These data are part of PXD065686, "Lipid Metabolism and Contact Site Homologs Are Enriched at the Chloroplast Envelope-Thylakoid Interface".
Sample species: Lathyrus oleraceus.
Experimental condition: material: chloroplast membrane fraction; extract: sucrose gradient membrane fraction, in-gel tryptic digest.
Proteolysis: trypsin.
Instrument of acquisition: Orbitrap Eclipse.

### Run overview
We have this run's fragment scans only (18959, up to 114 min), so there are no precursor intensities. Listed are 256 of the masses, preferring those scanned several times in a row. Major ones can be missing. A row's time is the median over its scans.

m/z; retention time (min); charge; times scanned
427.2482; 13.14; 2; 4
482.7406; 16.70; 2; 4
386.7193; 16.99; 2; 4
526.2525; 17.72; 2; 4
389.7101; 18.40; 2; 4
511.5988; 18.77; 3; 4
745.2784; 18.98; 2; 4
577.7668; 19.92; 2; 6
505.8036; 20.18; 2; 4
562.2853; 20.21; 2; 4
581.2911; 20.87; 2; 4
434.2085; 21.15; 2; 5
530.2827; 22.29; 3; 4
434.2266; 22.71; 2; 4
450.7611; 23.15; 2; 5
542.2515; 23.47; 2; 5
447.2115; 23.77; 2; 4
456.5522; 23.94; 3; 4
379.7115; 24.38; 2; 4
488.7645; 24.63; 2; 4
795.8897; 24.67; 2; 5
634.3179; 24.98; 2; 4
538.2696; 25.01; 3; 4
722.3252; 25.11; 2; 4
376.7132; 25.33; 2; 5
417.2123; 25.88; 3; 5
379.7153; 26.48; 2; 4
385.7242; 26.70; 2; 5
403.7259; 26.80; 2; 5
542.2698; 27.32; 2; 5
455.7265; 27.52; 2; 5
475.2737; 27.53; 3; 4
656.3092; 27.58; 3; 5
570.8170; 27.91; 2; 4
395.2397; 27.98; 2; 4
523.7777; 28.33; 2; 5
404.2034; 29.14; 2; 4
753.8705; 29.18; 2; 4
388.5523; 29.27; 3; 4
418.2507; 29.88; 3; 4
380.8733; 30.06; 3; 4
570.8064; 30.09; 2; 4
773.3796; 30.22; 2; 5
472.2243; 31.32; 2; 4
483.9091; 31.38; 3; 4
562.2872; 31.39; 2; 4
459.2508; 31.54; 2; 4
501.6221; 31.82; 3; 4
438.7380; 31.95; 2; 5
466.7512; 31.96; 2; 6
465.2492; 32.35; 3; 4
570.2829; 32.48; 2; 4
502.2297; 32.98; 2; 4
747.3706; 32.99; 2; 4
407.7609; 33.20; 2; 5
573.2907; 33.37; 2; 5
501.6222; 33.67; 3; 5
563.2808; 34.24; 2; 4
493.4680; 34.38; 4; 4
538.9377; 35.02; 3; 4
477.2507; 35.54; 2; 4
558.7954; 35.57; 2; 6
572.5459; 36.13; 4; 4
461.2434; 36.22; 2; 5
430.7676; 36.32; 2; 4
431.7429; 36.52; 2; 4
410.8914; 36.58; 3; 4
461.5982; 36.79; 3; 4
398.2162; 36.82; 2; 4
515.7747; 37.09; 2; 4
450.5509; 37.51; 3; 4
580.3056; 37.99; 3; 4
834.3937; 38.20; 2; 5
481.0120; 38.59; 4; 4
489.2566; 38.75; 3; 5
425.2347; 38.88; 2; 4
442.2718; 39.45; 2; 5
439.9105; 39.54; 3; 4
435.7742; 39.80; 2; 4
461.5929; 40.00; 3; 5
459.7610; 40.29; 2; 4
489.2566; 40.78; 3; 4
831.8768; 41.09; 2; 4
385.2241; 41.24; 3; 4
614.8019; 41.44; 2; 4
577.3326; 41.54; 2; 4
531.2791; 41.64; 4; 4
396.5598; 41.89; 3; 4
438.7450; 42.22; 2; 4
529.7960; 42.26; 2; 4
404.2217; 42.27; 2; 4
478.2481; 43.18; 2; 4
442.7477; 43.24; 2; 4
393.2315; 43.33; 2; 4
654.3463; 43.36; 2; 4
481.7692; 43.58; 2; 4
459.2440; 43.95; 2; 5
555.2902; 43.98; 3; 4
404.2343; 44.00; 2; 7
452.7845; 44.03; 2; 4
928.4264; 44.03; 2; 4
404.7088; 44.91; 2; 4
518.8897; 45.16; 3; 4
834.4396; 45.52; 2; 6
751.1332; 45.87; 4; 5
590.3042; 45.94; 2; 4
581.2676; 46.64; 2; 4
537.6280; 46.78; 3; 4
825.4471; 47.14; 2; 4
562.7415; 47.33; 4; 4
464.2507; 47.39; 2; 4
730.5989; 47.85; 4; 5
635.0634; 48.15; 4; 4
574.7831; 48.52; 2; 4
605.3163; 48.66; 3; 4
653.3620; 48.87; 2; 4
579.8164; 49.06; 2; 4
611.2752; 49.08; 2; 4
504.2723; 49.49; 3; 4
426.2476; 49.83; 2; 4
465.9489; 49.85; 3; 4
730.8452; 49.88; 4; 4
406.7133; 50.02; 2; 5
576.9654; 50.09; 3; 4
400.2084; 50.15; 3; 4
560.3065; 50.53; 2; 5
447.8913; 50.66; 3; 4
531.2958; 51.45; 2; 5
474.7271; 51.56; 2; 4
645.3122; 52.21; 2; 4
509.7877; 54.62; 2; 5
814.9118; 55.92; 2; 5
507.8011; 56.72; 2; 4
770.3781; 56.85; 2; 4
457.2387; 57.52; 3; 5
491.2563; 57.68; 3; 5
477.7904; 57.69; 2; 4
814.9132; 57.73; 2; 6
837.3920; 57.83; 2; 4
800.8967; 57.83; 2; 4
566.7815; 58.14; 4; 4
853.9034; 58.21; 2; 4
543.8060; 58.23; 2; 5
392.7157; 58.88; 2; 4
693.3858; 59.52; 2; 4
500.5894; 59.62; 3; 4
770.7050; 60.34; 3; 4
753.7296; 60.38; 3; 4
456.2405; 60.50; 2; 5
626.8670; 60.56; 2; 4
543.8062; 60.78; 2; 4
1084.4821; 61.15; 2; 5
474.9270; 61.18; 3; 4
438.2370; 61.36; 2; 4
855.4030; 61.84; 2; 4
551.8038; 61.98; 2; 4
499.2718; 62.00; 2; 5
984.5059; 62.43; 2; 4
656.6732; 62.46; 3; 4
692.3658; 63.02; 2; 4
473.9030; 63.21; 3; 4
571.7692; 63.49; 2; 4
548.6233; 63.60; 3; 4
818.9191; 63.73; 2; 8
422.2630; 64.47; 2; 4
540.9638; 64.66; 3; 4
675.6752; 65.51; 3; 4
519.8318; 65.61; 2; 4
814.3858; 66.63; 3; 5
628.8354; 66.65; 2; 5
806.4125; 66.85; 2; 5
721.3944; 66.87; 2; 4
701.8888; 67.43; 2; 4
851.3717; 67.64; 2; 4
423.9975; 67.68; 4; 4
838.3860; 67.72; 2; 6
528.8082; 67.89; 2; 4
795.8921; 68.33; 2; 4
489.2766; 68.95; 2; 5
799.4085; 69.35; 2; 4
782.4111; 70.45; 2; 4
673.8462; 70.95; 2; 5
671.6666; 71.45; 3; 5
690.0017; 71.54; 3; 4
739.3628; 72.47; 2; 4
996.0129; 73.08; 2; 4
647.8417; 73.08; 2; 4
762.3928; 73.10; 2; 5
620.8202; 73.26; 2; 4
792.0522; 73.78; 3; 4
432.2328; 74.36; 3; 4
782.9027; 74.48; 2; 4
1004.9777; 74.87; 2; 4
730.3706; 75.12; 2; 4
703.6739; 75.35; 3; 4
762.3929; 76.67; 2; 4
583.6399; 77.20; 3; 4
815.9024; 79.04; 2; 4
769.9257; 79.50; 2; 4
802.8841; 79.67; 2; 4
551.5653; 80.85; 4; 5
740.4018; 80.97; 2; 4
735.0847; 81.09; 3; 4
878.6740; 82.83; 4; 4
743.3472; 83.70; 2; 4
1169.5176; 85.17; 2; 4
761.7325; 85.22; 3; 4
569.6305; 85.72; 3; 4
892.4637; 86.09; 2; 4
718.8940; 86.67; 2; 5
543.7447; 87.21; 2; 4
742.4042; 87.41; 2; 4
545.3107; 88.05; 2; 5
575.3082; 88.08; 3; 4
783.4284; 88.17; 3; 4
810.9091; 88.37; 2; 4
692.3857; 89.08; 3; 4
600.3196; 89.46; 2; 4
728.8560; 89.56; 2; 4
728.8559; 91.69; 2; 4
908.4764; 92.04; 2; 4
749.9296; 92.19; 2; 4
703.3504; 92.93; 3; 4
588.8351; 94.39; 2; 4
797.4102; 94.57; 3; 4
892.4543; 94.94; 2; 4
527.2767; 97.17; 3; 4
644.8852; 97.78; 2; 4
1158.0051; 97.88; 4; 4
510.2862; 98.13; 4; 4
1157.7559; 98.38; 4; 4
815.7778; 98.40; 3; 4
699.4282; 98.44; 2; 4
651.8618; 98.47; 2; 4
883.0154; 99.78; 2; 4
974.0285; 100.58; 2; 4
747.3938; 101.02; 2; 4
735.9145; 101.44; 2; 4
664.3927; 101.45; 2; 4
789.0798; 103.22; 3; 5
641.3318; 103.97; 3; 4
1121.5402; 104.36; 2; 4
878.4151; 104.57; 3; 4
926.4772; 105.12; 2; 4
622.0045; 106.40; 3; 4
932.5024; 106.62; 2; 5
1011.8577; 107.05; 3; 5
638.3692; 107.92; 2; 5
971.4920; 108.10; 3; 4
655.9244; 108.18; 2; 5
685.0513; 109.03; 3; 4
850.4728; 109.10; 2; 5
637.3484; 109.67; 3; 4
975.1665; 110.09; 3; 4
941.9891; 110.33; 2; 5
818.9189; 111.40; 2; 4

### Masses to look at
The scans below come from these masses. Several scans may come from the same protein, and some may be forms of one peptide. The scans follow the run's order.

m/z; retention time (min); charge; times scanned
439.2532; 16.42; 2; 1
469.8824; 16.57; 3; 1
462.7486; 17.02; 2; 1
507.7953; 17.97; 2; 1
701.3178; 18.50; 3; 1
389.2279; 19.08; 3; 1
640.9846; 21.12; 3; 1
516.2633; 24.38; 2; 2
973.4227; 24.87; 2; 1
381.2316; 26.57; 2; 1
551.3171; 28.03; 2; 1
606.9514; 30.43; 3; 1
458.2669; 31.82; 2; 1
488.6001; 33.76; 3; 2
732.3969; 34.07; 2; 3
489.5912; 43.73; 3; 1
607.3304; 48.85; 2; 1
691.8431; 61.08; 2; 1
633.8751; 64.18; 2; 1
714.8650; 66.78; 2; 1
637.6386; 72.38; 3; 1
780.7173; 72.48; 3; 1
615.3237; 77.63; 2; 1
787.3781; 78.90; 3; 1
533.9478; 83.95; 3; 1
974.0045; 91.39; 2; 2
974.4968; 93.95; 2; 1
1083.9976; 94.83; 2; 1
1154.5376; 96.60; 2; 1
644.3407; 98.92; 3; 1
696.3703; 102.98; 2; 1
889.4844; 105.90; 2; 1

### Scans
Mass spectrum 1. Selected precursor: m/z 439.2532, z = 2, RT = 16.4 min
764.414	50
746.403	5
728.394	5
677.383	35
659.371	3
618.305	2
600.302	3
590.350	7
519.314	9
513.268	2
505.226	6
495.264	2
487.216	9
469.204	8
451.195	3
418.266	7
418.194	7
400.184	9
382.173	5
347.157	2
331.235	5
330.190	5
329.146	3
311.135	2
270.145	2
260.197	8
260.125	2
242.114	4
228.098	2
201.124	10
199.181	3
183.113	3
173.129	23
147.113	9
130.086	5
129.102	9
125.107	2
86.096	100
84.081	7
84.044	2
Shortlist:
1. ISSATSAIK	confident
Protein: ArsA/GET3 Anion-transporting ATPase-like domain-containing protein (KIW84_064933, A0A9D4WDL9)
Ion assignments:
84.081	immonium K-NH3
86.096	immonium L/I
129.102	y_1-H2O
130.086	y_1-NH3
147.113	y_1
173.129	a_2
183.113	b_2-H2O
201.124	b_2
242.114	internal SAT-H2O
260.125	internal SAT
260.197	y_2
270.145	b_3-H2O
330.190	y_7-H2O(2+)
331.235	y_3
347.157	internal SSAT
418.266	y_4
519.314	y_5
590.350	y_6
600.302	b_7-H2O
618.305	b_7
659.371	y_7-H2O
677.383	y_7
746.403	y_8-H2O
764.414	y_8

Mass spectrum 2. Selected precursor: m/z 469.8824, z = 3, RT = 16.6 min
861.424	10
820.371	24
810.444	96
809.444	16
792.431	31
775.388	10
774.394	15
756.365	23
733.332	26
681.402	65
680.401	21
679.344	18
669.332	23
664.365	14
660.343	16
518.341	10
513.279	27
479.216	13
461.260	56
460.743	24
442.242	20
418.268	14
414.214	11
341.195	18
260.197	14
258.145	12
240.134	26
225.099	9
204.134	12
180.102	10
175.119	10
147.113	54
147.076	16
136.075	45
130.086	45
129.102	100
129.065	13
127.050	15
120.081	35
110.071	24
Shortlist:
1. GDIM(ox)NSNFATHGK	confident
Protein: Nuclease associated modular domain-containing protein (KIW84_072495, A0A9D4ZV72)
Ion assignments:
110.071	immonium H
120.081	immonium F
129.102	y_1-H2O
130.086	y_1-NH3
147.113	y_1
204.134	y_2
258.145	a_3
341.195	y_3
442.242	y_4
513.279	y_5
660.343	y_6
774.394	y_7
861.424	y_8

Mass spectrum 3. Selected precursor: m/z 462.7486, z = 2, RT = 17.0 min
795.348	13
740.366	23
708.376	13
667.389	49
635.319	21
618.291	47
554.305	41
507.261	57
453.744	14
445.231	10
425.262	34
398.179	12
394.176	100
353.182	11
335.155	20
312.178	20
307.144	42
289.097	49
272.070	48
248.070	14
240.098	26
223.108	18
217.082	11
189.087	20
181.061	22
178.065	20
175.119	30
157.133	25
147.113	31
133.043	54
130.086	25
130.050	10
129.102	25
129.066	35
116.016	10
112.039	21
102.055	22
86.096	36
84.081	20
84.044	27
Shortlist:
1. EQLELHR	confident
Protein: Nuclease associated modular domain-containing protein (KIW84_072495, A0A9D4ZV72)
Ion assignments:
84.044	immonium E-H2O
86.096	immonium L/I
102.055	a_1
175.119	y_1
240.098	b_2-H2O
312.178	y_2
353.182	b_3-H2O
425.262	y_3
453.744	p-H2O(2+)
554.305	y_4
667.389	y_5

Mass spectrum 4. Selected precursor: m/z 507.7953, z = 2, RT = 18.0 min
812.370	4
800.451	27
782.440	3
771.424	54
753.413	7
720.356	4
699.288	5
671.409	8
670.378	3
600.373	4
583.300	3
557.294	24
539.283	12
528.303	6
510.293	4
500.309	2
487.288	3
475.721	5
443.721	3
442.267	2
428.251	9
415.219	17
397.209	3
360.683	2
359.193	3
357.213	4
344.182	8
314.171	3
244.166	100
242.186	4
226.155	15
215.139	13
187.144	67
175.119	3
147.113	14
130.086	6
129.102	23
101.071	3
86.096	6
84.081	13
Shortlist:
1. TIEALKDPK	confident
Protein: Nuclease associated modular domain-containing protein (KIW84_072495, A0A9D4ZV72)
Ion assignments:
84.081	immonium K-NH3
86.096	immonium L/I
129.102	y_1-H2O
130.086	y_1-NH3
147.113	y_1
187.144	a_2
215.139	b_2
226.155	y_2-H2O
242.186	internal LK
244.166	y_2
314.171	internal IEA
344.182	b_3
357.213	internal LKD
359.193	y_3
397.209	b_4-H2O
415.219	b_4
428.251	internal ALKD
442.267	internal EALK
487.288	y_4
500.309	a_5
510.293	b_5-H2O
528.303	b_5
600.373	y_5
671.409	y_6
753.413	b_7-H2O
771.424	b_7
782.440	y_7-H2O
800.451	y_7

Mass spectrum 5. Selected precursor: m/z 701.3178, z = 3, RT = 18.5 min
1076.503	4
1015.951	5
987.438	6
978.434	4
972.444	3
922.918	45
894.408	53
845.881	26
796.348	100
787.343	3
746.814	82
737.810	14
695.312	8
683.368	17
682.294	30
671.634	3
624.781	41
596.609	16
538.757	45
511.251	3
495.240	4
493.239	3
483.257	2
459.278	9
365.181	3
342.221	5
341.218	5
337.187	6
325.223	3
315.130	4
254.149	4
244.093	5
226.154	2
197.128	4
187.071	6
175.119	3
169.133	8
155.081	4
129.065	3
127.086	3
Shortlist:
1. AGEGPVVEDGDSPSSGSDQRR	confident
Protein: ATP-dependent zinc metalloprotease FTSH 9 (KIW84_054568, A0A9D4WTE8)
Ion assignments:
127.086	internal GP-CO
129.065	b_2
155.081	internal GP
169.133	internal PV-CO
175.119	y_1
187.071	internal GE
197.128	internal PV
244.093	internal DQ
254.149	internal GPV
315.130	b_4
459.278	y_3
483.257	a_6
493.239	b_6-H2O
495.240	y_9(2+)
511.251	b_6
538.757	y_10(2+)
624.781	y_12(2+)
682.294	y_13(2+)
695.312	p-H2O(3+)
737.810	y_14-H2O(2+)
746.814	y_14(2+)
787.343	y_15-H2O(2+)
796.348	y_15(2+)
845.881	y_16(2+)
894.408	y_17(2+)
922.918	y_18(2+)
972.444	y_9-NH3
978.434	y_19-H2O(2+)
987.438	y_19(2+)
1015.951	y_20(2+)
1076.503	y_10

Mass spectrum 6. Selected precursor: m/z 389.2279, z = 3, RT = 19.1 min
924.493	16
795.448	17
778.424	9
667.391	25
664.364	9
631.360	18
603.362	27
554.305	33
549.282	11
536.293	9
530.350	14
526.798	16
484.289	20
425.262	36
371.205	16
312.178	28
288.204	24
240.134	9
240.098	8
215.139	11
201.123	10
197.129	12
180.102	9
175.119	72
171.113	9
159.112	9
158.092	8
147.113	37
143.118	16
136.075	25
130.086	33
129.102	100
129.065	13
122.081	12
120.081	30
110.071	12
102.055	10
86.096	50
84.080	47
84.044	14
Relative to scan 3, the neutral mass is about 241.18 Da heavier. Shared peaks include that scan's y_1, y_2, y_3, y_4 and y_5.
Shortlist:
1. IKEQLELHR	confident
Protein: Nuclease associated modular domain-containing protein (KIW84_072495, A0A9D4ZV72)
Ion assignments:
84.044	immonium E-H2O
84.080	immonium K-NH3
86.096	immonium L/I
102.055	immonium E
110.071	immonium H
158.092	y_1-NH3
175.119	y_1
312.178	y_2
425.262	y_3
526.798	y_8(2+)
536.293	y_4-H2O
554.305	y_4
667.391	y_5
778.424	y_6-NH3
795.448	y_6
924.493	y_7

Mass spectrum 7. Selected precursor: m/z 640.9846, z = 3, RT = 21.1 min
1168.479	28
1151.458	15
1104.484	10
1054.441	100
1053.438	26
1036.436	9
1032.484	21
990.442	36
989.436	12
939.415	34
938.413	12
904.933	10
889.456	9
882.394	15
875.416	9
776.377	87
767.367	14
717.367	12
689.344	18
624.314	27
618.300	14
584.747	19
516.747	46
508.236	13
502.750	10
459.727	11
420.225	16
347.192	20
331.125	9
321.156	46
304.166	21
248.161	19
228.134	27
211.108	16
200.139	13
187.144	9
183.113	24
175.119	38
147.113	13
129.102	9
Shortlist:
1. LTEHHVSNNISNEVAEK	confident
Protein: Nuclease associated modular domain-containing protein (KIW84_072495, A0A9D4ZV72)
Ion assignments:
129.102	y_1-H2O
147.113	y_1
187.144	a_2
331.125	internal SNE
347.192	y_3
459.727	b_8(2+)
508.236	b_9-NH3(2+)
516.747	b_9(2+)
618.300	b_5
689.344	y_6
717.367	b_6
776.377	y_7
889.456	y_8
1032.484	b_9

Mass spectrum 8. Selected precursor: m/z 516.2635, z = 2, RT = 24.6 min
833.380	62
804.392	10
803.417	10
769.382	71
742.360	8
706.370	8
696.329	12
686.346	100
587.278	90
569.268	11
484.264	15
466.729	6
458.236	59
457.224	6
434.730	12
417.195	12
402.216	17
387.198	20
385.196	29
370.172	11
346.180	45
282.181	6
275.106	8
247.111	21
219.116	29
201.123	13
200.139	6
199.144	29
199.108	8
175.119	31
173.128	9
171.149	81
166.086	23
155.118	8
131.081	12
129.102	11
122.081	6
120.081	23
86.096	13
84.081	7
Shortlist:
1. VVM(ox)VEAPDR	confident
Protein: ATP-dependent zinc metalloprotease FTSH 9 (KIW84_054568, A0A9D4WTE8)
Ion assignments:
171.149	a_2
175.119	y_1
199.144	b_2
219.116	internal VM(ox)-CO
247.111	internal VM(ox)
282.181	b_3-CH4SO
346.180	b_3
370.172	y_3-NH3
385.196	y_7-CH4SO(2+)
387.198	y_3
417.195	y_7(2+)
434.730	y_8-CH4SO(2+)
458.236	y_4
466.729	y_8(2+)
484.264	p-CH4SO(2+)
569.268	y_5-H2O
587.278	y_5
686.346	y_6
769.382	y_7-CH4SO
833.380	y_7

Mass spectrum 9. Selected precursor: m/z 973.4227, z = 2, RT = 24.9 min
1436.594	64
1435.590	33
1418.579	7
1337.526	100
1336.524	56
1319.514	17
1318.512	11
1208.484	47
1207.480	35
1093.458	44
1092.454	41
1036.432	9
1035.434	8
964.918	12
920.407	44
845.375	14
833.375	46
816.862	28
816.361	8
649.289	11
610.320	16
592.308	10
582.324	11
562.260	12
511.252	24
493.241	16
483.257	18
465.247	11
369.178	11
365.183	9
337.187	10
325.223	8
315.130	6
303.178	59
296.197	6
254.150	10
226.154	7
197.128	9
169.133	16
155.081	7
Against scan 5, this peptide measures about 156.10 Da lighter. The peaks in common include scan 5's b_4 and b_6. Shifted by that mass, divided by the ion's charge: that scan's y_3 to 303.178 (y_2 here), y_10 to 920.407 (y_9 here), y_17(2+) to 816.361 (y_16(2+) here).
Shortlist:
1. AGEGPVVEDGDSPSSGSDQR	confident
Protein: ATP-dependent zinc metalloprotease FTSH 9 (KIW84_054568, A0A9D4WTE8)
Ion assignments:
155.081	internal GP
169.133	internal PV-CO
197.128	internal PV
254.150	internal GPV
296.197	internal PVV
303.178	y_2
315.130	b_4
483.257	a_6
493.241	b_6-H2O
511.252	b_6
562.260	y_5
582.324	a_7
592.308	b_7-H2O
610.320	b_7
649.289	y_6
816.361	y_16(2+)
833.375	y_8
920.407	y_9
1035.434	y_10
1036.432	y_10 isotope
1092.454	y_11
1093.458	y_11 isotope
1207.480	y_12
1208.484	y_12 isotope
1318.512	y_13-H2O
1336.524	y_13
1418.579	y_14-NH3
1435.590	y_14

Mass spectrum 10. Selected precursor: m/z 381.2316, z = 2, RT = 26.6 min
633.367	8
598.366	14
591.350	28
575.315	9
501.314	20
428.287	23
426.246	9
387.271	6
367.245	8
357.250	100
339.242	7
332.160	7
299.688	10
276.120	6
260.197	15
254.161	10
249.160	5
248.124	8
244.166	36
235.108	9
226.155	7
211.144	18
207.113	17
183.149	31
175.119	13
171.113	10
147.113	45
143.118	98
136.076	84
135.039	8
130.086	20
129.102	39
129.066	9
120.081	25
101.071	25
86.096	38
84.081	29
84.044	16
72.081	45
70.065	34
Shortlist:
1. AVYAPLK	confident
Protein: protein disulfide-isomerase (KIW84_020884, A0A9D4Y8K6)
Ion assignments:
70.065	immonium P
72.081	immonium V
84.081	immonium K-NH3
86.096	immonium L/I
129.102	y_1-H2O
130.086	y_1-NH3
136.076	immonium Y
143.118	a_2
147.113	y_1
171.113	b_2
183.149	internal PL-CO
207.113	internal YA-CO
211.144	internal PL
235.108	internal YA
260.197	y_2
332.160	internal YAP
339.242	y_3-H2O
357.250	y_3
428.287	y_4
591.350	y_5

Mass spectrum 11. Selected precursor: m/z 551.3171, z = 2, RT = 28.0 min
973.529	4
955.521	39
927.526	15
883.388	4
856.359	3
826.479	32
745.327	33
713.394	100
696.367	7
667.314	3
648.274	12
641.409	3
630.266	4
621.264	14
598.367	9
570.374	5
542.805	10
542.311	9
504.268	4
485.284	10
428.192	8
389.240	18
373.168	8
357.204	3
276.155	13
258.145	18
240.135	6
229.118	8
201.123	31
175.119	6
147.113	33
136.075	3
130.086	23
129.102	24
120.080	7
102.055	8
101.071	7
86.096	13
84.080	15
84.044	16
Shortlist:
1. RLSQLDLEK	confident
Protein: AAA+ ATPase domain-containing protein (KIW84_052307, A0A9D4WPY2)
Ion assignments:
84.044	immonium E-H2O
84.080	immonium K-NH3
86.096	immonium L/I
101.071	immonium Q
102.055	immonium E
129.102	y_1-H2O
130.086	y_1-NH3
147.113	y_1
201.123	internal LS
229.118	internal LD
258.145	y_2-H2O
276.155	y_2
357.204	b_6(2+)
389.240	y_3
485.284	b_4
504.268	y_4
542.311	p-H2O(2+)
542.805	p-NH3(2+)
570.374	a_5
598.367	b_5
696.367	b_6-NH3
713.394	b_6
826.479	b_7
927.526	a_8
955.521	b_8

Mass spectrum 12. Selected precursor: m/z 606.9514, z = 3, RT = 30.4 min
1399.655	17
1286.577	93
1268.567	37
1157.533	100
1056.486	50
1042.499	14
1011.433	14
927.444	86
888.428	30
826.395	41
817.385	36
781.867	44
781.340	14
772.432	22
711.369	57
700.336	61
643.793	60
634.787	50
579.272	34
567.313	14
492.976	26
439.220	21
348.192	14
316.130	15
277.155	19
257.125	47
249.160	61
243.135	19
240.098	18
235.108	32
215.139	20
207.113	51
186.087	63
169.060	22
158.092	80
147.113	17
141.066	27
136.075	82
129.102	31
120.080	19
Shortlist:
1. NAAYIETETDGSKYEK	confident
Protein: Uncharacterized protein (KIW84_013911, A0A9D5BLN9)
Ion assignments:
129.102	y_1-H2O
136.075	immonium Y
147.113	y_1
158.092	a_2
169.060	b_2-NH3
186.087	b_2
207.113	internal AY-CO
215.139	internal IE-CO
235.108	internal AY
240.098	b_3-NH3
243.135	internal IE
249.160	internal YI-CO
257.125	b_3
277.155	internal YI
348.192	internal AYI
439.220	y_3
567.313	y_4
579.272	y_10(2+)
634.787	y_11-H2O(2+)
643.793	y_11(2+)
700.336	y_12(2+)
711.369	y_6
781.867	y_13(2+)
817.385	y_14(2+)
826.395	y_7
927.444	y_8
1056.486	y_9
1157.533	y_10
1268.567	y_11-H2O
1286.577	y_11
1399.655	y_12

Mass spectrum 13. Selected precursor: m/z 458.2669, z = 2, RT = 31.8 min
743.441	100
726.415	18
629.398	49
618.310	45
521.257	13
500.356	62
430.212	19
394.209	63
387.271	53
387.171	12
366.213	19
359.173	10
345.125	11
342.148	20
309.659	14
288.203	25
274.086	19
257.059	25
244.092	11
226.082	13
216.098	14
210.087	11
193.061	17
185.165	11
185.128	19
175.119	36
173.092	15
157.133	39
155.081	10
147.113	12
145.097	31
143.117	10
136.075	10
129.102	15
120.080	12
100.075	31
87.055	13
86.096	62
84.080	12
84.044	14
Shortlist:
1. ATNELVIR	tentative
2. ATNELVLR	tentative
These differ only by I and L, which have the same mass.
Protein: Glucose-6-phosphate 1-dehydrogenase (KIW84_035667, A0A9D4Y6P6)
Ion assignments under the best match:
84.044	immonium E-H2O
86.096	immonium L/I
87.055	immonium N
145.097	a_2
155.081	b_2-H2O
173.092	b_2
175.119	y_1
216.098	internal TN
226.082	internal NE-H2O
244.092	internal NE
288.203	y_2
387.271	y_3
500.356	y_4
629.398	y_5
726.415	y_6-NH3
743.441	y_6

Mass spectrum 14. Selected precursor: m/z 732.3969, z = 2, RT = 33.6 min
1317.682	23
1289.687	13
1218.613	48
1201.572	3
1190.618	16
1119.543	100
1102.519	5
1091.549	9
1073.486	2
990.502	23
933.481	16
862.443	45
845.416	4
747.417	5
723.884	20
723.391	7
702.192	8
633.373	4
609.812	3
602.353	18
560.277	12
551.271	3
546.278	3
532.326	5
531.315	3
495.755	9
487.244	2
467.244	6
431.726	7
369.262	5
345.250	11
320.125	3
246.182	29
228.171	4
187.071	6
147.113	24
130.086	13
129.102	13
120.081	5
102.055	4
Shortlist:
1. RLVYTNDAGEVVK	confident
Protein: Ferredoxin--NADP reductase, leaf isozyme, chloroplastic (PETH, P10933)
Ion assignments:
102.055	immonium E
129.102	y_1-H2O
130.086	y_1-NH3
147.113	y_1
187.071	internal DA
228.171	y_2-H2O
246.182	y_2
345.250	y_3
369.262	b_3
431.726	b_7(2+)
467.244	b_8(2+)
487.244	b_9-NH3(2+)
495.755	b_9(2+)
531.315	y_5
532.326	b_4
551.271	b_10-H2O(2+)
560.277	b_10(2+)
602.353	y_6
609.812	b_11(2+)
633.373	b_5
723.391	p-H2O(2+)
723.884	p-NH3(2+)
747.417	b_6
845.416	b_7-NH3
862.443	b_7
933.481	b_8
990.502	b_9
1091.549	a_10
1102.519	b_10-NH3
1119.543	b_10
1190.618	a_11
1218.613	b_11
1289.687	y_12-H2O
1317.682	b_12

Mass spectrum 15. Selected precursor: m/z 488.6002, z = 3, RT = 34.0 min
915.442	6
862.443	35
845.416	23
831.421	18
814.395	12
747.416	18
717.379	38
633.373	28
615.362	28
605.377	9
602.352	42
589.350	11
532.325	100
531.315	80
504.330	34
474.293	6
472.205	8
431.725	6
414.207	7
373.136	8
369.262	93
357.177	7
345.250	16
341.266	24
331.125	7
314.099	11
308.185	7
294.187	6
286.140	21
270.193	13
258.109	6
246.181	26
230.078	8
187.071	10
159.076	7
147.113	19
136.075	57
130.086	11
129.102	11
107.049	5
The same neutral mass as scan 14, in a different charge state and at about the same time. Shared peaks include scan 14's b_6, b_7, b_7(2+), y_1, y_2, y_3, y_5 and y_6.
Shortlist:
1. RLVYTNDAGEVVK	confident
Protein: Ferredoxin--NADP reductase, leaf isozyme, chloroplastic (PETH, P10933)
Ion assignments:
129.102	y_1-H2O
130.086	y_1-NH3
136.075	immonium Y
147.113	y_1
159.076	internal DA-CO
187.071	internal DA
230.078	internal ND
246.181	y_2
258.109	internal AGE
270.193	b_2
286.140	internal GEV
308.185	b_5-H2O(2+)
331.125	internal TND
341.266	a_3
345.250	y_3
357.177	internal AGEV
369.262	b_3
373.136	internal DAGE
431.725	b_7(2+)
474.293	y_4
504.330	a_4
531.315	y_5
532.325	b_4
602.352	y_6
605.377	a_5
615.362	b_5-H2O
633.373	b_5
717.379	y_7
747.416	b_6
814.395	y_8-NH3
831.421	y_8
845.416	b_7-NH3
862.443	b_7
915.442	y_9-NH3

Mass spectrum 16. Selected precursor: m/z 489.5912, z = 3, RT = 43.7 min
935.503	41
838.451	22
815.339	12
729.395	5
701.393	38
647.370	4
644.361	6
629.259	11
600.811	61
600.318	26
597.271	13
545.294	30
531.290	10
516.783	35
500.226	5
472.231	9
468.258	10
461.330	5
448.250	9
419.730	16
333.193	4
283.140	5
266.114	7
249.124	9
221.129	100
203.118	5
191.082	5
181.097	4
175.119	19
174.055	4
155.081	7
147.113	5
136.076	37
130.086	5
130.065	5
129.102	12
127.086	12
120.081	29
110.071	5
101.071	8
Shortlist:
1. TFQGPPHGIQVER with an M+1 precursor	fairly confident
Protein: Ribulose bisphosphate carboxylase large chain (rbcL, P04717)
Ion assignments:
101.071	immonium Q
110.071	immonium H
120.081	immonium F
127.086	internal GP-CO
155.081	internal GP
175.119	y_1
221.129	a_2
249.124	b_2
283.140	internal QGP
419.730	y_7(2+)
468.258	y_8(2+)
516.783	y_9(2+)
531.290	y_4
545.294	y_10(2+)
600.318	y_11-H2O(2+)
600.811	y_11-NH3(2+)
701.393	y_6
838.451	y_7
935.503	y_8

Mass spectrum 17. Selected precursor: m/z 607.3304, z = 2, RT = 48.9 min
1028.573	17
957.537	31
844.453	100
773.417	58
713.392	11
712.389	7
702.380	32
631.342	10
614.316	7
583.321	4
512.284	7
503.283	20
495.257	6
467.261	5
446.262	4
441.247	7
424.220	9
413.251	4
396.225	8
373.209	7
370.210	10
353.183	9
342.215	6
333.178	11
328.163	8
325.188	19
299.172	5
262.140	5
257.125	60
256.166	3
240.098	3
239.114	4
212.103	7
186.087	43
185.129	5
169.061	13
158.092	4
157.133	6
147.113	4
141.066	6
Shortlist:
1. ANALAAAQGLADK	confident
Protein: Tocopherol O-methyltransferase (KIW84_060660, A0A9D4W3I7)
Ion assignments:
147.113	y_1
157.133	internal AL-CO
158.092	a_2
169.061	b_2-NH3
185.129	internal AL
186.087	b_2
239.114	b_3-H2O
240.098	b_3-NH3
256.166	internal ALA
257.125	b_3
262.140	y_2
299.172	internal NAL
328.163	internal AAQG
333.178	y_3
342.215	a_4
353.183	b_4-NH3
370.210	b_4
413.251	a_5
424.220	b_5-NH3
441.247	b_5
446.262	y_4
495.257	b_6-NH3
503.283	y_5
512.284	b_6
583.321	b_7
614.316	y_6-NH3
631.342	y_6
702.380	y_7
773.417	y_8
844.453	y_9
957.537	y_10
1028.573	y_11

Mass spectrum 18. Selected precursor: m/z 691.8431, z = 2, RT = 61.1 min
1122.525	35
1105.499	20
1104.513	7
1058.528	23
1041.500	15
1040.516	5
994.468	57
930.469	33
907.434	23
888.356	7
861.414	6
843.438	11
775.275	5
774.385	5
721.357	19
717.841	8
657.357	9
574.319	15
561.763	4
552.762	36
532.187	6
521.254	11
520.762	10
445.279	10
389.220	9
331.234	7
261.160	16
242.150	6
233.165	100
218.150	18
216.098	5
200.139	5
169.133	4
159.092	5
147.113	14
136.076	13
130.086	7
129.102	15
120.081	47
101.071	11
Shortlist:
1. FIQSWM(ox)ENIAK	confident
Protein: Nuclease associated modular domain-containing protein (KIW84_072495, A0A9D4ZV72)
Ion assignments:
101.071	immonium Q
120.081	immonium F
129.102	y_1-H2O
130.086	y_1-NH3
147.113	y_1
159.092	immonium W
200.139	y_2-H2O
216.098	internal QS
218.150	y_2
233.165	a_2
242.150	internal IQ
261.160	b_2
331.234	y_3
389.220	b_3
445.279	y_4
552.762	y_9-H2O(2+)
561.763	y_9(2+)
574.319	y_5
657.357	y_6-CH4SO
721.357	y_6
843.438	y_7-CH4SO
907.434	y_7
930.469	y_8-CH4SO
994.468	y_8
1058.528	y_9-CH4SO
1104.513	y_9-H2O
1105.499	y_9-NH3
1122.525	y_9

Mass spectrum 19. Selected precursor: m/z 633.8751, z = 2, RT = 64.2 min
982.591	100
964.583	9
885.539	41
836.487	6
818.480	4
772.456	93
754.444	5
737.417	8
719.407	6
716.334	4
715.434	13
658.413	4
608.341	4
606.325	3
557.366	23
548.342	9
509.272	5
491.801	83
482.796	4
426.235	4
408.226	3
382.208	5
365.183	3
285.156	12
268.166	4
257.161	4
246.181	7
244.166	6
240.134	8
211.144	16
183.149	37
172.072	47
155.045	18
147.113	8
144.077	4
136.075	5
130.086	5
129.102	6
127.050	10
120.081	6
Shortlist:
1. GNLPLGGTPTIVK	confident
Protein: protein disulfide-isomerase (KIW84_020884, A0A9D4Y8K6)
Ion assignments:
129.102	y_1-H2O
130.086	y_1-NH3
144.077	a_2
147.113	y_1
155.045	b_2-NH3
172.072	b_2
183.149	internal LP-CO
211.144	internal LP
246.181	y_2
257.161	a_3
268.166	internal PLG
285.156	b_3
365.183	b_4-NH3
382.208	b_4
426.235	internal PLGGT
482.796	y_10-H2O(2+)
491.801	y_10(2+)
548.342	y_11(2+)
557.366	y_5
658.413	y_6
715.434	y_7
754.444	y_8-H2O
772.456	y_8
885.539	y_9
964.583	y_10-H2O
982.591	y_10

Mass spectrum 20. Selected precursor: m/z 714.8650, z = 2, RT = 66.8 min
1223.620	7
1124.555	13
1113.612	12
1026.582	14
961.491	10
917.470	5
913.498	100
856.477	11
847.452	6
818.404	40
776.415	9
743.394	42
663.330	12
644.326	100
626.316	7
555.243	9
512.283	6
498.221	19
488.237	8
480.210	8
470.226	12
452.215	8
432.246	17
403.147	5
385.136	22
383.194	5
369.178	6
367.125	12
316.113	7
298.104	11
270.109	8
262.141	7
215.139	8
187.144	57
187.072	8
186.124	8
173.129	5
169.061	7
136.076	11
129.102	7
Shortlist:
1. EGQ(deam)SIGIVPDGIDK	confident
Protein: Ferredoxin--NADP reductase, leaf isozyme, chloroplastic (PETH, P10933)
Ion assignments:
129.102	y_1-H2O
169.061	b_2-H2O
187.072	b_2
262.141	y_2
270.109	internal PDG
298.104	b_3-H2O
316.113	b_3
369.178	internal VPDG
383.194	internal PDGI
385.136	b_4-H2O
403.147	b_4
432.246	y_4
498.221	b_5-H2O
555.243	b_6-H2O
626.316	y_6-H2O
644.326	y_6
743.394	y_7
856.477	y_8
913.498	y_9
1026.582	y_10
1113.612	y_11

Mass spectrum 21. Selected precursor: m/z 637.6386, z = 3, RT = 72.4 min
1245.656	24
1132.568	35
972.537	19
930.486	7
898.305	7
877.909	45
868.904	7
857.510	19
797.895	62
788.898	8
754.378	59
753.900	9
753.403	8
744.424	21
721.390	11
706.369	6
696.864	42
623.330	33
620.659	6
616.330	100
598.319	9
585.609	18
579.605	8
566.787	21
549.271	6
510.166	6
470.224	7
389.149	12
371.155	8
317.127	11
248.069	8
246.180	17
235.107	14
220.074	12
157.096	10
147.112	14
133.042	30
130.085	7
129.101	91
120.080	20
Shortlist:
1. GVC(cam)SN(deam)FLC(cam)DLKPGSEVK	confident
Protein: Ferredoxin--NADP reductase, leaf isozyme, chloroplastic (PETH, P10933)
Ion assignments:
120.080	immonium F
129.101	a_2
130.085	y_1-NH3
133.042	immonium C(cam)
147.112	y_1
157.096	b_2
220.074	internal C(cam)S-CO
246.180	y_2
248.069	internal C(cam)S
317.127	b_3
371.155	internal PGSE
389.149	internal LC(cam)D
470.224	internal PGSEV
510.166	internal C(cam)SN(deam)F
566.787	y_10(2+)
585.609	y_15(3+)
598.319	y_6-H2O
616.330	y_6
623.330	y_11(2+)
696.864	y_12(2+)
744.424	y_7
754.378	y_13(2+)
797.895	y_14(2+)
857.510	y_8
868.904	y_15-H2O(2+)
877.909	y_15(2+)
972.537	y_9
1132.568	y_10
1245.656	y_11

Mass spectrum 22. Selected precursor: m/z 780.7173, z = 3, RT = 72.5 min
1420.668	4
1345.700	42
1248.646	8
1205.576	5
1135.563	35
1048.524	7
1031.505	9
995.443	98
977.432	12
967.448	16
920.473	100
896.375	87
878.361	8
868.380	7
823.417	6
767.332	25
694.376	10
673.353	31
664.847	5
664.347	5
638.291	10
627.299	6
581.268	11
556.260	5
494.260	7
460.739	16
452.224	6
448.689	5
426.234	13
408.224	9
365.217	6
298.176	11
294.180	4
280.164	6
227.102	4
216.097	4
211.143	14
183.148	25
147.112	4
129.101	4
Shortlist:
1. HSLNEGEEVPLSQPESIEAFK	confident
Protein: Protein PLASTID TRANSCRIPTIONALLY ACTIVE 10 (KIW84_054056, A0A9D5AHM6)
Ion assignments:
129.101	y_1-H2O
147.112	y_1
183.148	internal PL-CO
211.143	internal PL
216.097	internal SQ
227.102	internal PE
280.164	internal PLS-H2O
294.180	y_2
298.176	internal PLS
365.217	y_3
426.234	internal PLSQ
448.689	b_8(2+)
452.224	b_4
460.739	y_8(2+)
494.260	y_4
556.260	internal PESIE
581.268	b_5
627.299	internal PESIEA
638.291	b_6
664.347	y_12-H2O(2+)
664.847	y_12-H2O(2+) isotope
673.353	y_12(2+)
694.376	y_6
767.332	b_7
823.417	y_7
868.380	a_8
878.361	b_8-H2O
896.375	b_8
920.473	y_8
967.448	a_9
977.432	b_9-H2O
995.443	b_9
1031.505	y_9-NH3
1048.524	y_9
1135.563	y_10
1205.576	b_11
1248.646	y_11
1345.700	y_12
1420.668	b_13

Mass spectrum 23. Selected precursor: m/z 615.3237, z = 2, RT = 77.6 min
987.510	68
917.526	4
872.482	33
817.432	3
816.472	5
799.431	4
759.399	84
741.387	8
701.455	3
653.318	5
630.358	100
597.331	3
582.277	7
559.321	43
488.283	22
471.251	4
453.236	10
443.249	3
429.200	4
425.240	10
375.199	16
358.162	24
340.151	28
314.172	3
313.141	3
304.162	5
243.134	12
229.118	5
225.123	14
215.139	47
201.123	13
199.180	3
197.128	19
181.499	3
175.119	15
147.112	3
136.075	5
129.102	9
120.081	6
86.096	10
Shortlist:
1. ELDLEAALAER	confident
Protein: Protein PLASTID TRANSCRIPTIONALLY ACTIVE 10 (KIW84_054056, A0A9D5AHM6)
Ion assignments:
86.096	immonium L/I
175.119	y_1
201.123	internal LD-CO
215.139	a_2
225.123	b_2-H2O
229.118	internal LD
243.134	b_2
304.162	y_2
314.172	internal LEA
340.151	b_3-H2O
358.162	b_3
375.199	y_3
429.200	internal DLEA
453.236	b_4-H2O
488.283	y_4
559.321	y_5
582.277	b_5-H2O
630.358	y_6
653.318	b_6-H2O
741.387	y_7-H2O
759.399	y_7
872.482	y_8
987.510	y_9

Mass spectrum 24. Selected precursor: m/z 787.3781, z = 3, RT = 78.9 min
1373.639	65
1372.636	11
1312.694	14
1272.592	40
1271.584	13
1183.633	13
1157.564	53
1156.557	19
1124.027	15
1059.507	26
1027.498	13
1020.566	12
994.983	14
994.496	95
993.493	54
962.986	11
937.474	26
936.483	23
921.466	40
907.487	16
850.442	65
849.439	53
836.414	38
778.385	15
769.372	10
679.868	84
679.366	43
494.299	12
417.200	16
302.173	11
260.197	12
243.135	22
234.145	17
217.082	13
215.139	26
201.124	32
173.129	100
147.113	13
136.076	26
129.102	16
Shortlist:
1. IEEM(ox)GLTEEEYLDKQFEIK	confident
Protein: Protein PLASTID TRANSCRIPTIONALLY ACTIVE 10 (KIW84_054056, A0A9D5AHM6)
Ion assignments:
129.102	y_1-H2O
136.076	immonium Y
147.113	y_1
215.139	a_2
243.135	b_2
260.197	y_2
836.414	y_13(2+)
907.487	y_7
921.466	y_15(2+)
962.986	y_16-CH4SO(2+)
994.983	y_16(2+)
1020.566	y_8
1059.507	y_17(2+)
1124.027	y_18(2+)
1183.633	y_9
1312.694	y_10

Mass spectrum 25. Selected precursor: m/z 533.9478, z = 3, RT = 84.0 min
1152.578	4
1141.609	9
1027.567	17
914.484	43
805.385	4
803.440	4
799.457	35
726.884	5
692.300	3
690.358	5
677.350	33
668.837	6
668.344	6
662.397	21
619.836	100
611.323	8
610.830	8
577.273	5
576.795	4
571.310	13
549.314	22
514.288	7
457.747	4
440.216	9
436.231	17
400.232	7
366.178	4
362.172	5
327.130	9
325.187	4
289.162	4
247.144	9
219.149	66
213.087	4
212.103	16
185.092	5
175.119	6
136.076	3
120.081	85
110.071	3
Shortlist:
1. FVDPNIDHLIFNR	confident
Protein: Protein PLASTID TRANSCRIPTIONALLY ACTIVE 10 (KIW84_054056, A0A9D5AHM6)
Ion assignments:
110.071	immonium H
120.081	immonium F
175.119	y_1
185.092	internal DP-CO
212.103	internal PN
213.087	internal DP
219.149	a_2
247.144	b_2
289.162	y_2
325.187	internal PNI
327.130	internal DPN
362.172	b_3
366.178	internal IDH
400.232	y_6(2+)
436.231	y_3
440.216	internal DPNI
457.747	y_7(2+)
514.288	y_8(2+)
549.314	y_4
571.310	y_9(2+)
577.273	internal PNIDH
610.830	y_10-H2O(2+)
611.323	y_10-NH3(2+)
619.836	y_10(2+)
662.397	y_5
668.344	b_6-H2O
668.837	y_11-NH3(2+)
677.350	y_11(2+)
690.358	internal PNIDHL
726.884	y_12(2+)
799.457	y_6
914.484	y_7
1027.567	y_8
1141.609	y_9

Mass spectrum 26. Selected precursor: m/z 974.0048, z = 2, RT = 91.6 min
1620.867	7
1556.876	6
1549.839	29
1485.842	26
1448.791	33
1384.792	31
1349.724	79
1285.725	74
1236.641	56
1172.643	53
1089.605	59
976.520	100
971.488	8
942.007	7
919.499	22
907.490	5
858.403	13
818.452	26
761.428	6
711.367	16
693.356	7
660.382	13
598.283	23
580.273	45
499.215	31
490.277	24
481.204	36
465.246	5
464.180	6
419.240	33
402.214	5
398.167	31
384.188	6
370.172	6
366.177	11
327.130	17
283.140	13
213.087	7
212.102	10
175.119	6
Shortlist:
1. DPNATVIM(ox)LGTGTGIAPFR	confident
Protein: Ferredoxin--NADP reductase, leaf isozyme, chloroplastic (PETH, P10933)
Ion assignments:
175.119	y_1
212.102	internal PN
213.087	b_2
283.140	internal PNA
327.130	b_3
370.172	a_4
384.188	internal PNAT
398.167	b_4
402.214	y_3-NH3
419.240	y_3
481.204	b_5-H2O
490.277	y_4
499.215	b_5
580.273	b_6-H2O
598.283	b_6
660.382	y_6
693.356	b_7-H2O
711.367	b_7
761.428	y_7
818.452	y_8
858.403	b_8
907.490	y_18-H2O(2+)
919.499	y_9
942.007	p-CH4SO(2+)
971.488	b_9
976.520	y_10
1089.605	y_11
1172.643	y_12-CH4SO
1236.641	y_12
1285.725	y_13-CH4SO
1349.724	y_13
1384.792	y_14-CH4SO
1448.791	y_14
1485.842	y_15-CH4SO
1549.839	y_15
1556.876	y_16-CH4SO
1620.867	y_16

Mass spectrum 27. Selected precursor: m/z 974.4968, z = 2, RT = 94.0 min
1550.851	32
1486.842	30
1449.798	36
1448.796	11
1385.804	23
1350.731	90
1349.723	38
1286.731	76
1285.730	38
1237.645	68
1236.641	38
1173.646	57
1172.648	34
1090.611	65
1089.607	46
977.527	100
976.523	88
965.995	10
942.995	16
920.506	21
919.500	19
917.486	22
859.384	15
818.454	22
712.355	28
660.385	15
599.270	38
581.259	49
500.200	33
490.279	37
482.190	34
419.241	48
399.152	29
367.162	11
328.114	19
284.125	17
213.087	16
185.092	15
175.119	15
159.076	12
Relative to scan 26, this peptide measures about 0.98 Da heavier. Shared peaks include scan 26's y_6, y_8, y_9, y_10, y_11, y_12, y_13 and y_14. Shifted by that mass: that scan's b_3 to 328.114, b_4 to 399.152, b_5 to 500.200, b_6 to 599.270, b_7 to 712.355.
Shortlist:
1. DPN(deam)ATVIM(ox)LGTGTGIAPFR	confident
Protein: Ferredoxin--NADP reductase, leaf isozyme, chloroplastic (PETH, P10933)
Ion assignments:
159.076	internal GT
175.119	y_1
185.092	a_2
213.087	b_2
284.125	internal PN(deam)A
328.114	b_3
399.152	b_4
419.241	y_3
482.190	b_5-H2O
490.279	y_4
500.200	b_5
581.259	b_6-H2O
599.270	b_6
660.385	y_6
712.355	b_7
818.454	y_8
859.384	b_8
919.500	y_9
920.506	y_9 isotope
976.523	y_10
977.527	y_10 isotope
1089.607	y_11
1172.648	y_12-CH4SO
1236.641	y_12
1285.730	y_13-CH4SO
1349.723	y_13
1448.796	y_14

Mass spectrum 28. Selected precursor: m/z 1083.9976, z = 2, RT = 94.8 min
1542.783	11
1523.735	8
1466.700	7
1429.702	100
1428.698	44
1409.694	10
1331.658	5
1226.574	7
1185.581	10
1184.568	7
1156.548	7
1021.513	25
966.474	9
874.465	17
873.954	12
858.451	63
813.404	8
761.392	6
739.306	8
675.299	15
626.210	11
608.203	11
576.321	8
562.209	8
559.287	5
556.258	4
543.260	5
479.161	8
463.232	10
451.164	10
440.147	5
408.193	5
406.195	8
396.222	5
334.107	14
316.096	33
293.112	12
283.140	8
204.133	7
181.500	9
Shortlist:
1. EGM(ox)YELPFYYPGQIC(cam)VGK	confident
Protein: Protein PLASTID TRANSCRIPTIONALLY ACTIVE 10 (KIW84_054056, A0A9D5AHM6)
Ion assignments:
204.133	y_2
283.140	internal PGQ
293.112	internal YE
316.096	b_3-H2O
334.107	b_3
396.222	internal PGQI
406.195	internal YEL
408.193	internal PFY
440.147	internal M(ox)YE
463.232	y_4
479.161	b_4-H2O
556.258	internal PGQIC(cam)
559.287	y_5-NH3
576.321	y_5
608.203	b_5-H2O
626.210	b_5
675.299	b_6-CH4SO
739.306	b_6
761.392	y_7
858.451	y_8
1021.513	y_9
1184.568	y_10
1185.581	y_10 isotope
1331.658	y_11
1428.698	y_12

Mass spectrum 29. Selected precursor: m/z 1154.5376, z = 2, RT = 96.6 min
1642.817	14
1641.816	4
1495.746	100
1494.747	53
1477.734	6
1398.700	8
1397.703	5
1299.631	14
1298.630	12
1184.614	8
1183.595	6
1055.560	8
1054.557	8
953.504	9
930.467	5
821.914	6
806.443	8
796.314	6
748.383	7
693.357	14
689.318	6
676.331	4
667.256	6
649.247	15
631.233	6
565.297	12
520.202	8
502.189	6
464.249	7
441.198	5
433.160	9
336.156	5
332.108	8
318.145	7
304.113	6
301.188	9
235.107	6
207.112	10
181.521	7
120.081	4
Shortlist:
1. SFTSDEFPVDETFIQTYGPK	confident
Protein: Protein PLASTID TRANSCRIPTIONALLY ACTIVE 10 (KIW84_054056, A0A9D5AHM6)
Ion assignments:
120.081	immonium F
207.112	a_2
235.107	b_2
301.188	y_3
304.113	internal TSD
318.145	b_3-H2O
332.108	internal SDE
336.156	b_3
433.160	internal TSDE
441.198	internal PVDE
464.249	y_4
520.202	b_5-H2O
565.297	y_5
649.247	b_6-H2O
667.256	b_6
676.331	y_6-NH3
689.318	internal PVDETF
693.357	y_6
796.314	b_7-H2O
806.443	y_7
953.504	y_8
1054.557	y_9
1055.560	y_9 isotope
1183.595	y_10
1298.630	y_11
1299.631	y_11 isotope
1397.703	y_12
1398.700	y_12 isotope
1477.734	y_13-NH3
1494.747	y_13
1641.816	y_14

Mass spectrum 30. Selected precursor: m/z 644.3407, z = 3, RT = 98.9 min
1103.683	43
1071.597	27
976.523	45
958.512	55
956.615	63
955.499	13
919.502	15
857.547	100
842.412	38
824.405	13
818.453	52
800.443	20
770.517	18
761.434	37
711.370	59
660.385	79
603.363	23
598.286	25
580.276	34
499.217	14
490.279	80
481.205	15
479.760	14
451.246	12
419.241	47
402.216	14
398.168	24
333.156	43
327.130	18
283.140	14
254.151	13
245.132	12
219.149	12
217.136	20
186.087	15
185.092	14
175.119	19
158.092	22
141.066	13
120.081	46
Against scan 26, this peptide measures about 15.99 Da lighter. Recurring here: scan 26's y_1, y_3, y_4, y_6, y_7, y_8, y_9 and y_10. Moved by the same mass: that scan's b_8 to 842.412, b_9 to 955.499.
Shortlist:
1. DPNATVIMLGTGTGIAPFR	confident
Protein: Ferredoxin--NADP reductase, leaf isozyme, chloroplastic (PETH, P10933)
Ion assignments:
120.081	immonium F
158.092	y_1-NH3
175.119	y_1
185.092	a_2
217.136	internal IM-CO
245.132	internal IM
283.140	internal PNA
327.130	b_3
398.168	b_4
402.216	y_3-NH3
419.241	y_3
451.246	y_9-H2O(2+)
479.760	y_10-H2O(2+)
481.205	b_5-H2O
490.279	y_4
499.217	b_5
580.276	b_6-H2O
598.286	b_6
603.363	y_5
660.385	y_6
711.370	b_7
761.434	y_7
800.443	y_8-H2O
818.453	y_8
824.405	b_8-H2O
842.412	b_8
919.502	y_9
955.499	b_9
958.512	y_10-H2O
976.523	y_10
1071.597	y_11-H2O
Likely also present: NAFVSGLGLLGIK (2+, m/z 644.88): b_2 186.087, b_3 333.156, y_8 770.517, y_9 857.547, y_10 956.615, y_11 1103.683

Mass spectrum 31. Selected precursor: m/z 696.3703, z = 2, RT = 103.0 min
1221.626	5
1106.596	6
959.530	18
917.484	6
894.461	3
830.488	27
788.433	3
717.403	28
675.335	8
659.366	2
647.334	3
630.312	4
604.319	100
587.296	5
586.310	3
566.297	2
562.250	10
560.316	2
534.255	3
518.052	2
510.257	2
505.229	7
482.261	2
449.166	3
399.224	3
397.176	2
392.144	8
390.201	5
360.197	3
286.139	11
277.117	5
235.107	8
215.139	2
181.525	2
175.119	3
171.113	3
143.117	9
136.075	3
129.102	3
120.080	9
Shortlist:
1. GLDFELIPFGAGR	confident
Protein: Uncharacterized protein (KIW84_072919, A0A9D4VNJ3)
Ion assignments:
120.080	immonium F
143.117	a_2
171.113	b_2
175.119	y_1
277.117	internal FE
286.139	b_3
360.197	y_4
390.201	internal FEL
392.144	internal DFE
505.229	internal LDFE
534.255	a_5
562.250	b_5
587.296	y_6-NH3
604.319	y_6
675.335	b_6
717.403	y_7
830.488	y_8
959.530	y_9
1106.596	y_10
1221.626	y_11

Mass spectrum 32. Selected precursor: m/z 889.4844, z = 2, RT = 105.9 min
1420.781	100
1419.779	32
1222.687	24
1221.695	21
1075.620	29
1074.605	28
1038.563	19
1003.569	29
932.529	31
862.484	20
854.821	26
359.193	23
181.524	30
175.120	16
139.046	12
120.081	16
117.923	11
Shortlist:
1. GSLTPTFAAAALFIGNAR	fairly confident
Protein: a variant or close relative of Glucose-6-phosphate 1-dehydrogenase (KIW84_035667, A0A9D4Y6P6)
Ion assignments:
120.081	immonium F
175.120	y_1
359.193	b_4
932.529	y_9
1003.569	y_10
1074.605	y_11
1419.779	y_14

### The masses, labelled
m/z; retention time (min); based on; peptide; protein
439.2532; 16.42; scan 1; ISSATSAIK; ArsA/GET3 Anion-transporting ATPase-like domain-containing protein (A0A9D4WDL9)
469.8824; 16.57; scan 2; GDIM(ox)NSNFATHGK; Nuclease associated modular domain-containing protein (A0A9D4ZV72)
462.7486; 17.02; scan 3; EQLELHR; Nuclease associated modular domain-containing protein (A0A9D4ZV72)
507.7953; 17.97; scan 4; TIEALKDPK; Nuclease associated modular domain-containing protein (A0A9D4ZV72)
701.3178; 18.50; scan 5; AGEGPVVEDGDSPSSGSDQRR; ATP-dependent zinc metalloprotease FTSH 9 (A0A9D4WTE8)
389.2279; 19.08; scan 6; IKEQLELHR; Nuclease associated modular domain-containing protein (A0A9D4ZV72)
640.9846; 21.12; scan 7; LTEHHVSNNISNEVAEK; Nuclease associated modular domain-containing protein (A0A9D4ZV72)
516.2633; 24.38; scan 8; VVM(ox)VEAPDR; ATP-dependent zinc metalloprotease FTSH 9 (A0A9D4WTE8)
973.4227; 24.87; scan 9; AGEGPVVEDGDSPSSGSDQR; ATP-dependent zinc metalloprotease FTSH 9 (A0A9D4WTE8)
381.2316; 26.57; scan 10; AVYAPLK; protein disulfide-isomerase (A0A9D4Y8K6)
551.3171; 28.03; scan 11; RLSQLDLEK; AAA+ ATPase domain-containing protein (A0A9D4WPY2)
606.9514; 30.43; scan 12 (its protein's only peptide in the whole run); NAAYIETETDGSKYEK; Uncharacterized protein (A0A9D5BLN9) (rests on one peptide)
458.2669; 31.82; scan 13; ATNELVIR (I or L uncertain); Glucose-6-phosphate 1-dehydrogenase (A0A9D4Y6P6)
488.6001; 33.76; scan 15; RLVYTNDAGEVVK; PETH
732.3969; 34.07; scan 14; RLVYTNDAGEVVK; PETH
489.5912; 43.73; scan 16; TFQGPPHGIQVER with an M+1 precursor; rbcL
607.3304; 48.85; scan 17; ANALAAAQGLADK; Tocopherol O-methyltransferase (A0A9D4W3I7)
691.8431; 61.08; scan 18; FIQSWM(ox)ENIAK; Nuclease associated modular domain-containing protein (A0A9D4ZV72)
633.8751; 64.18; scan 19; GNLPLGGTPTIVK; protein disulfide-isomerase (A0A9D4Y8K6)
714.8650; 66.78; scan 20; EGQ(deam)SIGIVPDGIDK; PETH
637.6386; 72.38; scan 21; GVC(cam)SN(deam)FLC(cam)DLKPGSEVK; PETH
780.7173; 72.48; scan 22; HSLNEGEEVPLSQPESIEAFK; Protein PLASTID TRANSCRIPTIONALLY ACTIVE 10 (A0A9D5AHM6)
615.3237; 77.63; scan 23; ELDLEAALAER; Protein PLASTID TRANSCRIPTIONALLY ACTIVE 10 (A0A9D5AHM6)
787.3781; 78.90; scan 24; IEEM(ox)GLTEEEYLDKQFEIK; Protein PLASTID TRANSCRIPTIONALLY ACTIVE 10 (A0A9D5AHM6)
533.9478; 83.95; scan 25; FVDPNIDHLIFNR; Protein PLASTID TRANSCRIPTIONALLY ACTIVE 10 (A0A9D5AHM6)
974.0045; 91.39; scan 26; DPNATVIM(ox)LGTGTGIAPFR; PETH
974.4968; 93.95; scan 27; DPN(deam)ATVIM(ox)LGTGTGIAPFR; PETH
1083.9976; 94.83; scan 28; EGM(ox)YELPFYYPGQIC(cam)VGK; Protein PLASTID TRANSCRIPTIONALLY ACTIVE 10 (A0A9D5AHM6)
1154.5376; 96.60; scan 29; SFTSDEFPVDETFIQTYGPK; Protein PLASTID TRANSCRIPTIONALLY ACTIVE 10 (A0A9D5AHM6)
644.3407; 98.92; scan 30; DPNATVIMLGTGTGIAPFR; PETH
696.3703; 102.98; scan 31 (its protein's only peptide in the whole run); GLDFELIPFGAGR; Uncharacterized protein (A0A9D4VNJ3) (rests on one peptide)
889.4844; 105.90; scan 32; GSLTPTFAAAALFIGNAR; a variant or close relative of Glucose-6-phosphate 1-dehydrogenase (A0A9D4Y6P6)

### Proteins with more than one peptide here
- Scans 2, 3, 4, 6, 7 and 18: 6 peptides of Nuclease associated modular domain-containing protein (KIW84_072495, A0A9D4ZV72). These scans cover residues 116-124, 211-219, 240-250 and 355-384 of its 416 residues.
- Scans 5, 8 and 9: 3 peptides of ATP-dependent zinc metalloprotease FTSH 9 (KIW84_054568, A0A9D4WTE8). These scans cover residues 79-99 and 476-484 of its 802 residues.
- Scans 10 and 19: 2 peptides of protein disulfide-isomerase (KIW84_020884, A0A9D4Y8K6). These scans cover residues 363-369 and 390-402 of its 435 residues.
- Scans 13 and 32: 2 peptides of Glucose-6-phosphate 1-dehydrogenase (KIW84_035667, A0A9D4Y6P6) or of its close relatives.
- Scans 14, 15, 20, 21, 26, 27 and 30: 4 peptides of Ferredoxin--NADP reductase, leaf isozyme, chloroplastic (PETH, P10933). These scans cover residues 118-131, 163-192 and 206-224 of its 360 residues.
- Scans 22, 23, 24, 25, 28 and 29: 6 peptides of Protein PLASTID TRANSCRIPTIONALLY ACTIVE 10 (KIW84_054056, A0A9D5AHM6). These scans cover residues 70-89, 123-143, 154-172, 286-303, 366-378 and 493-503 of its 697 residues.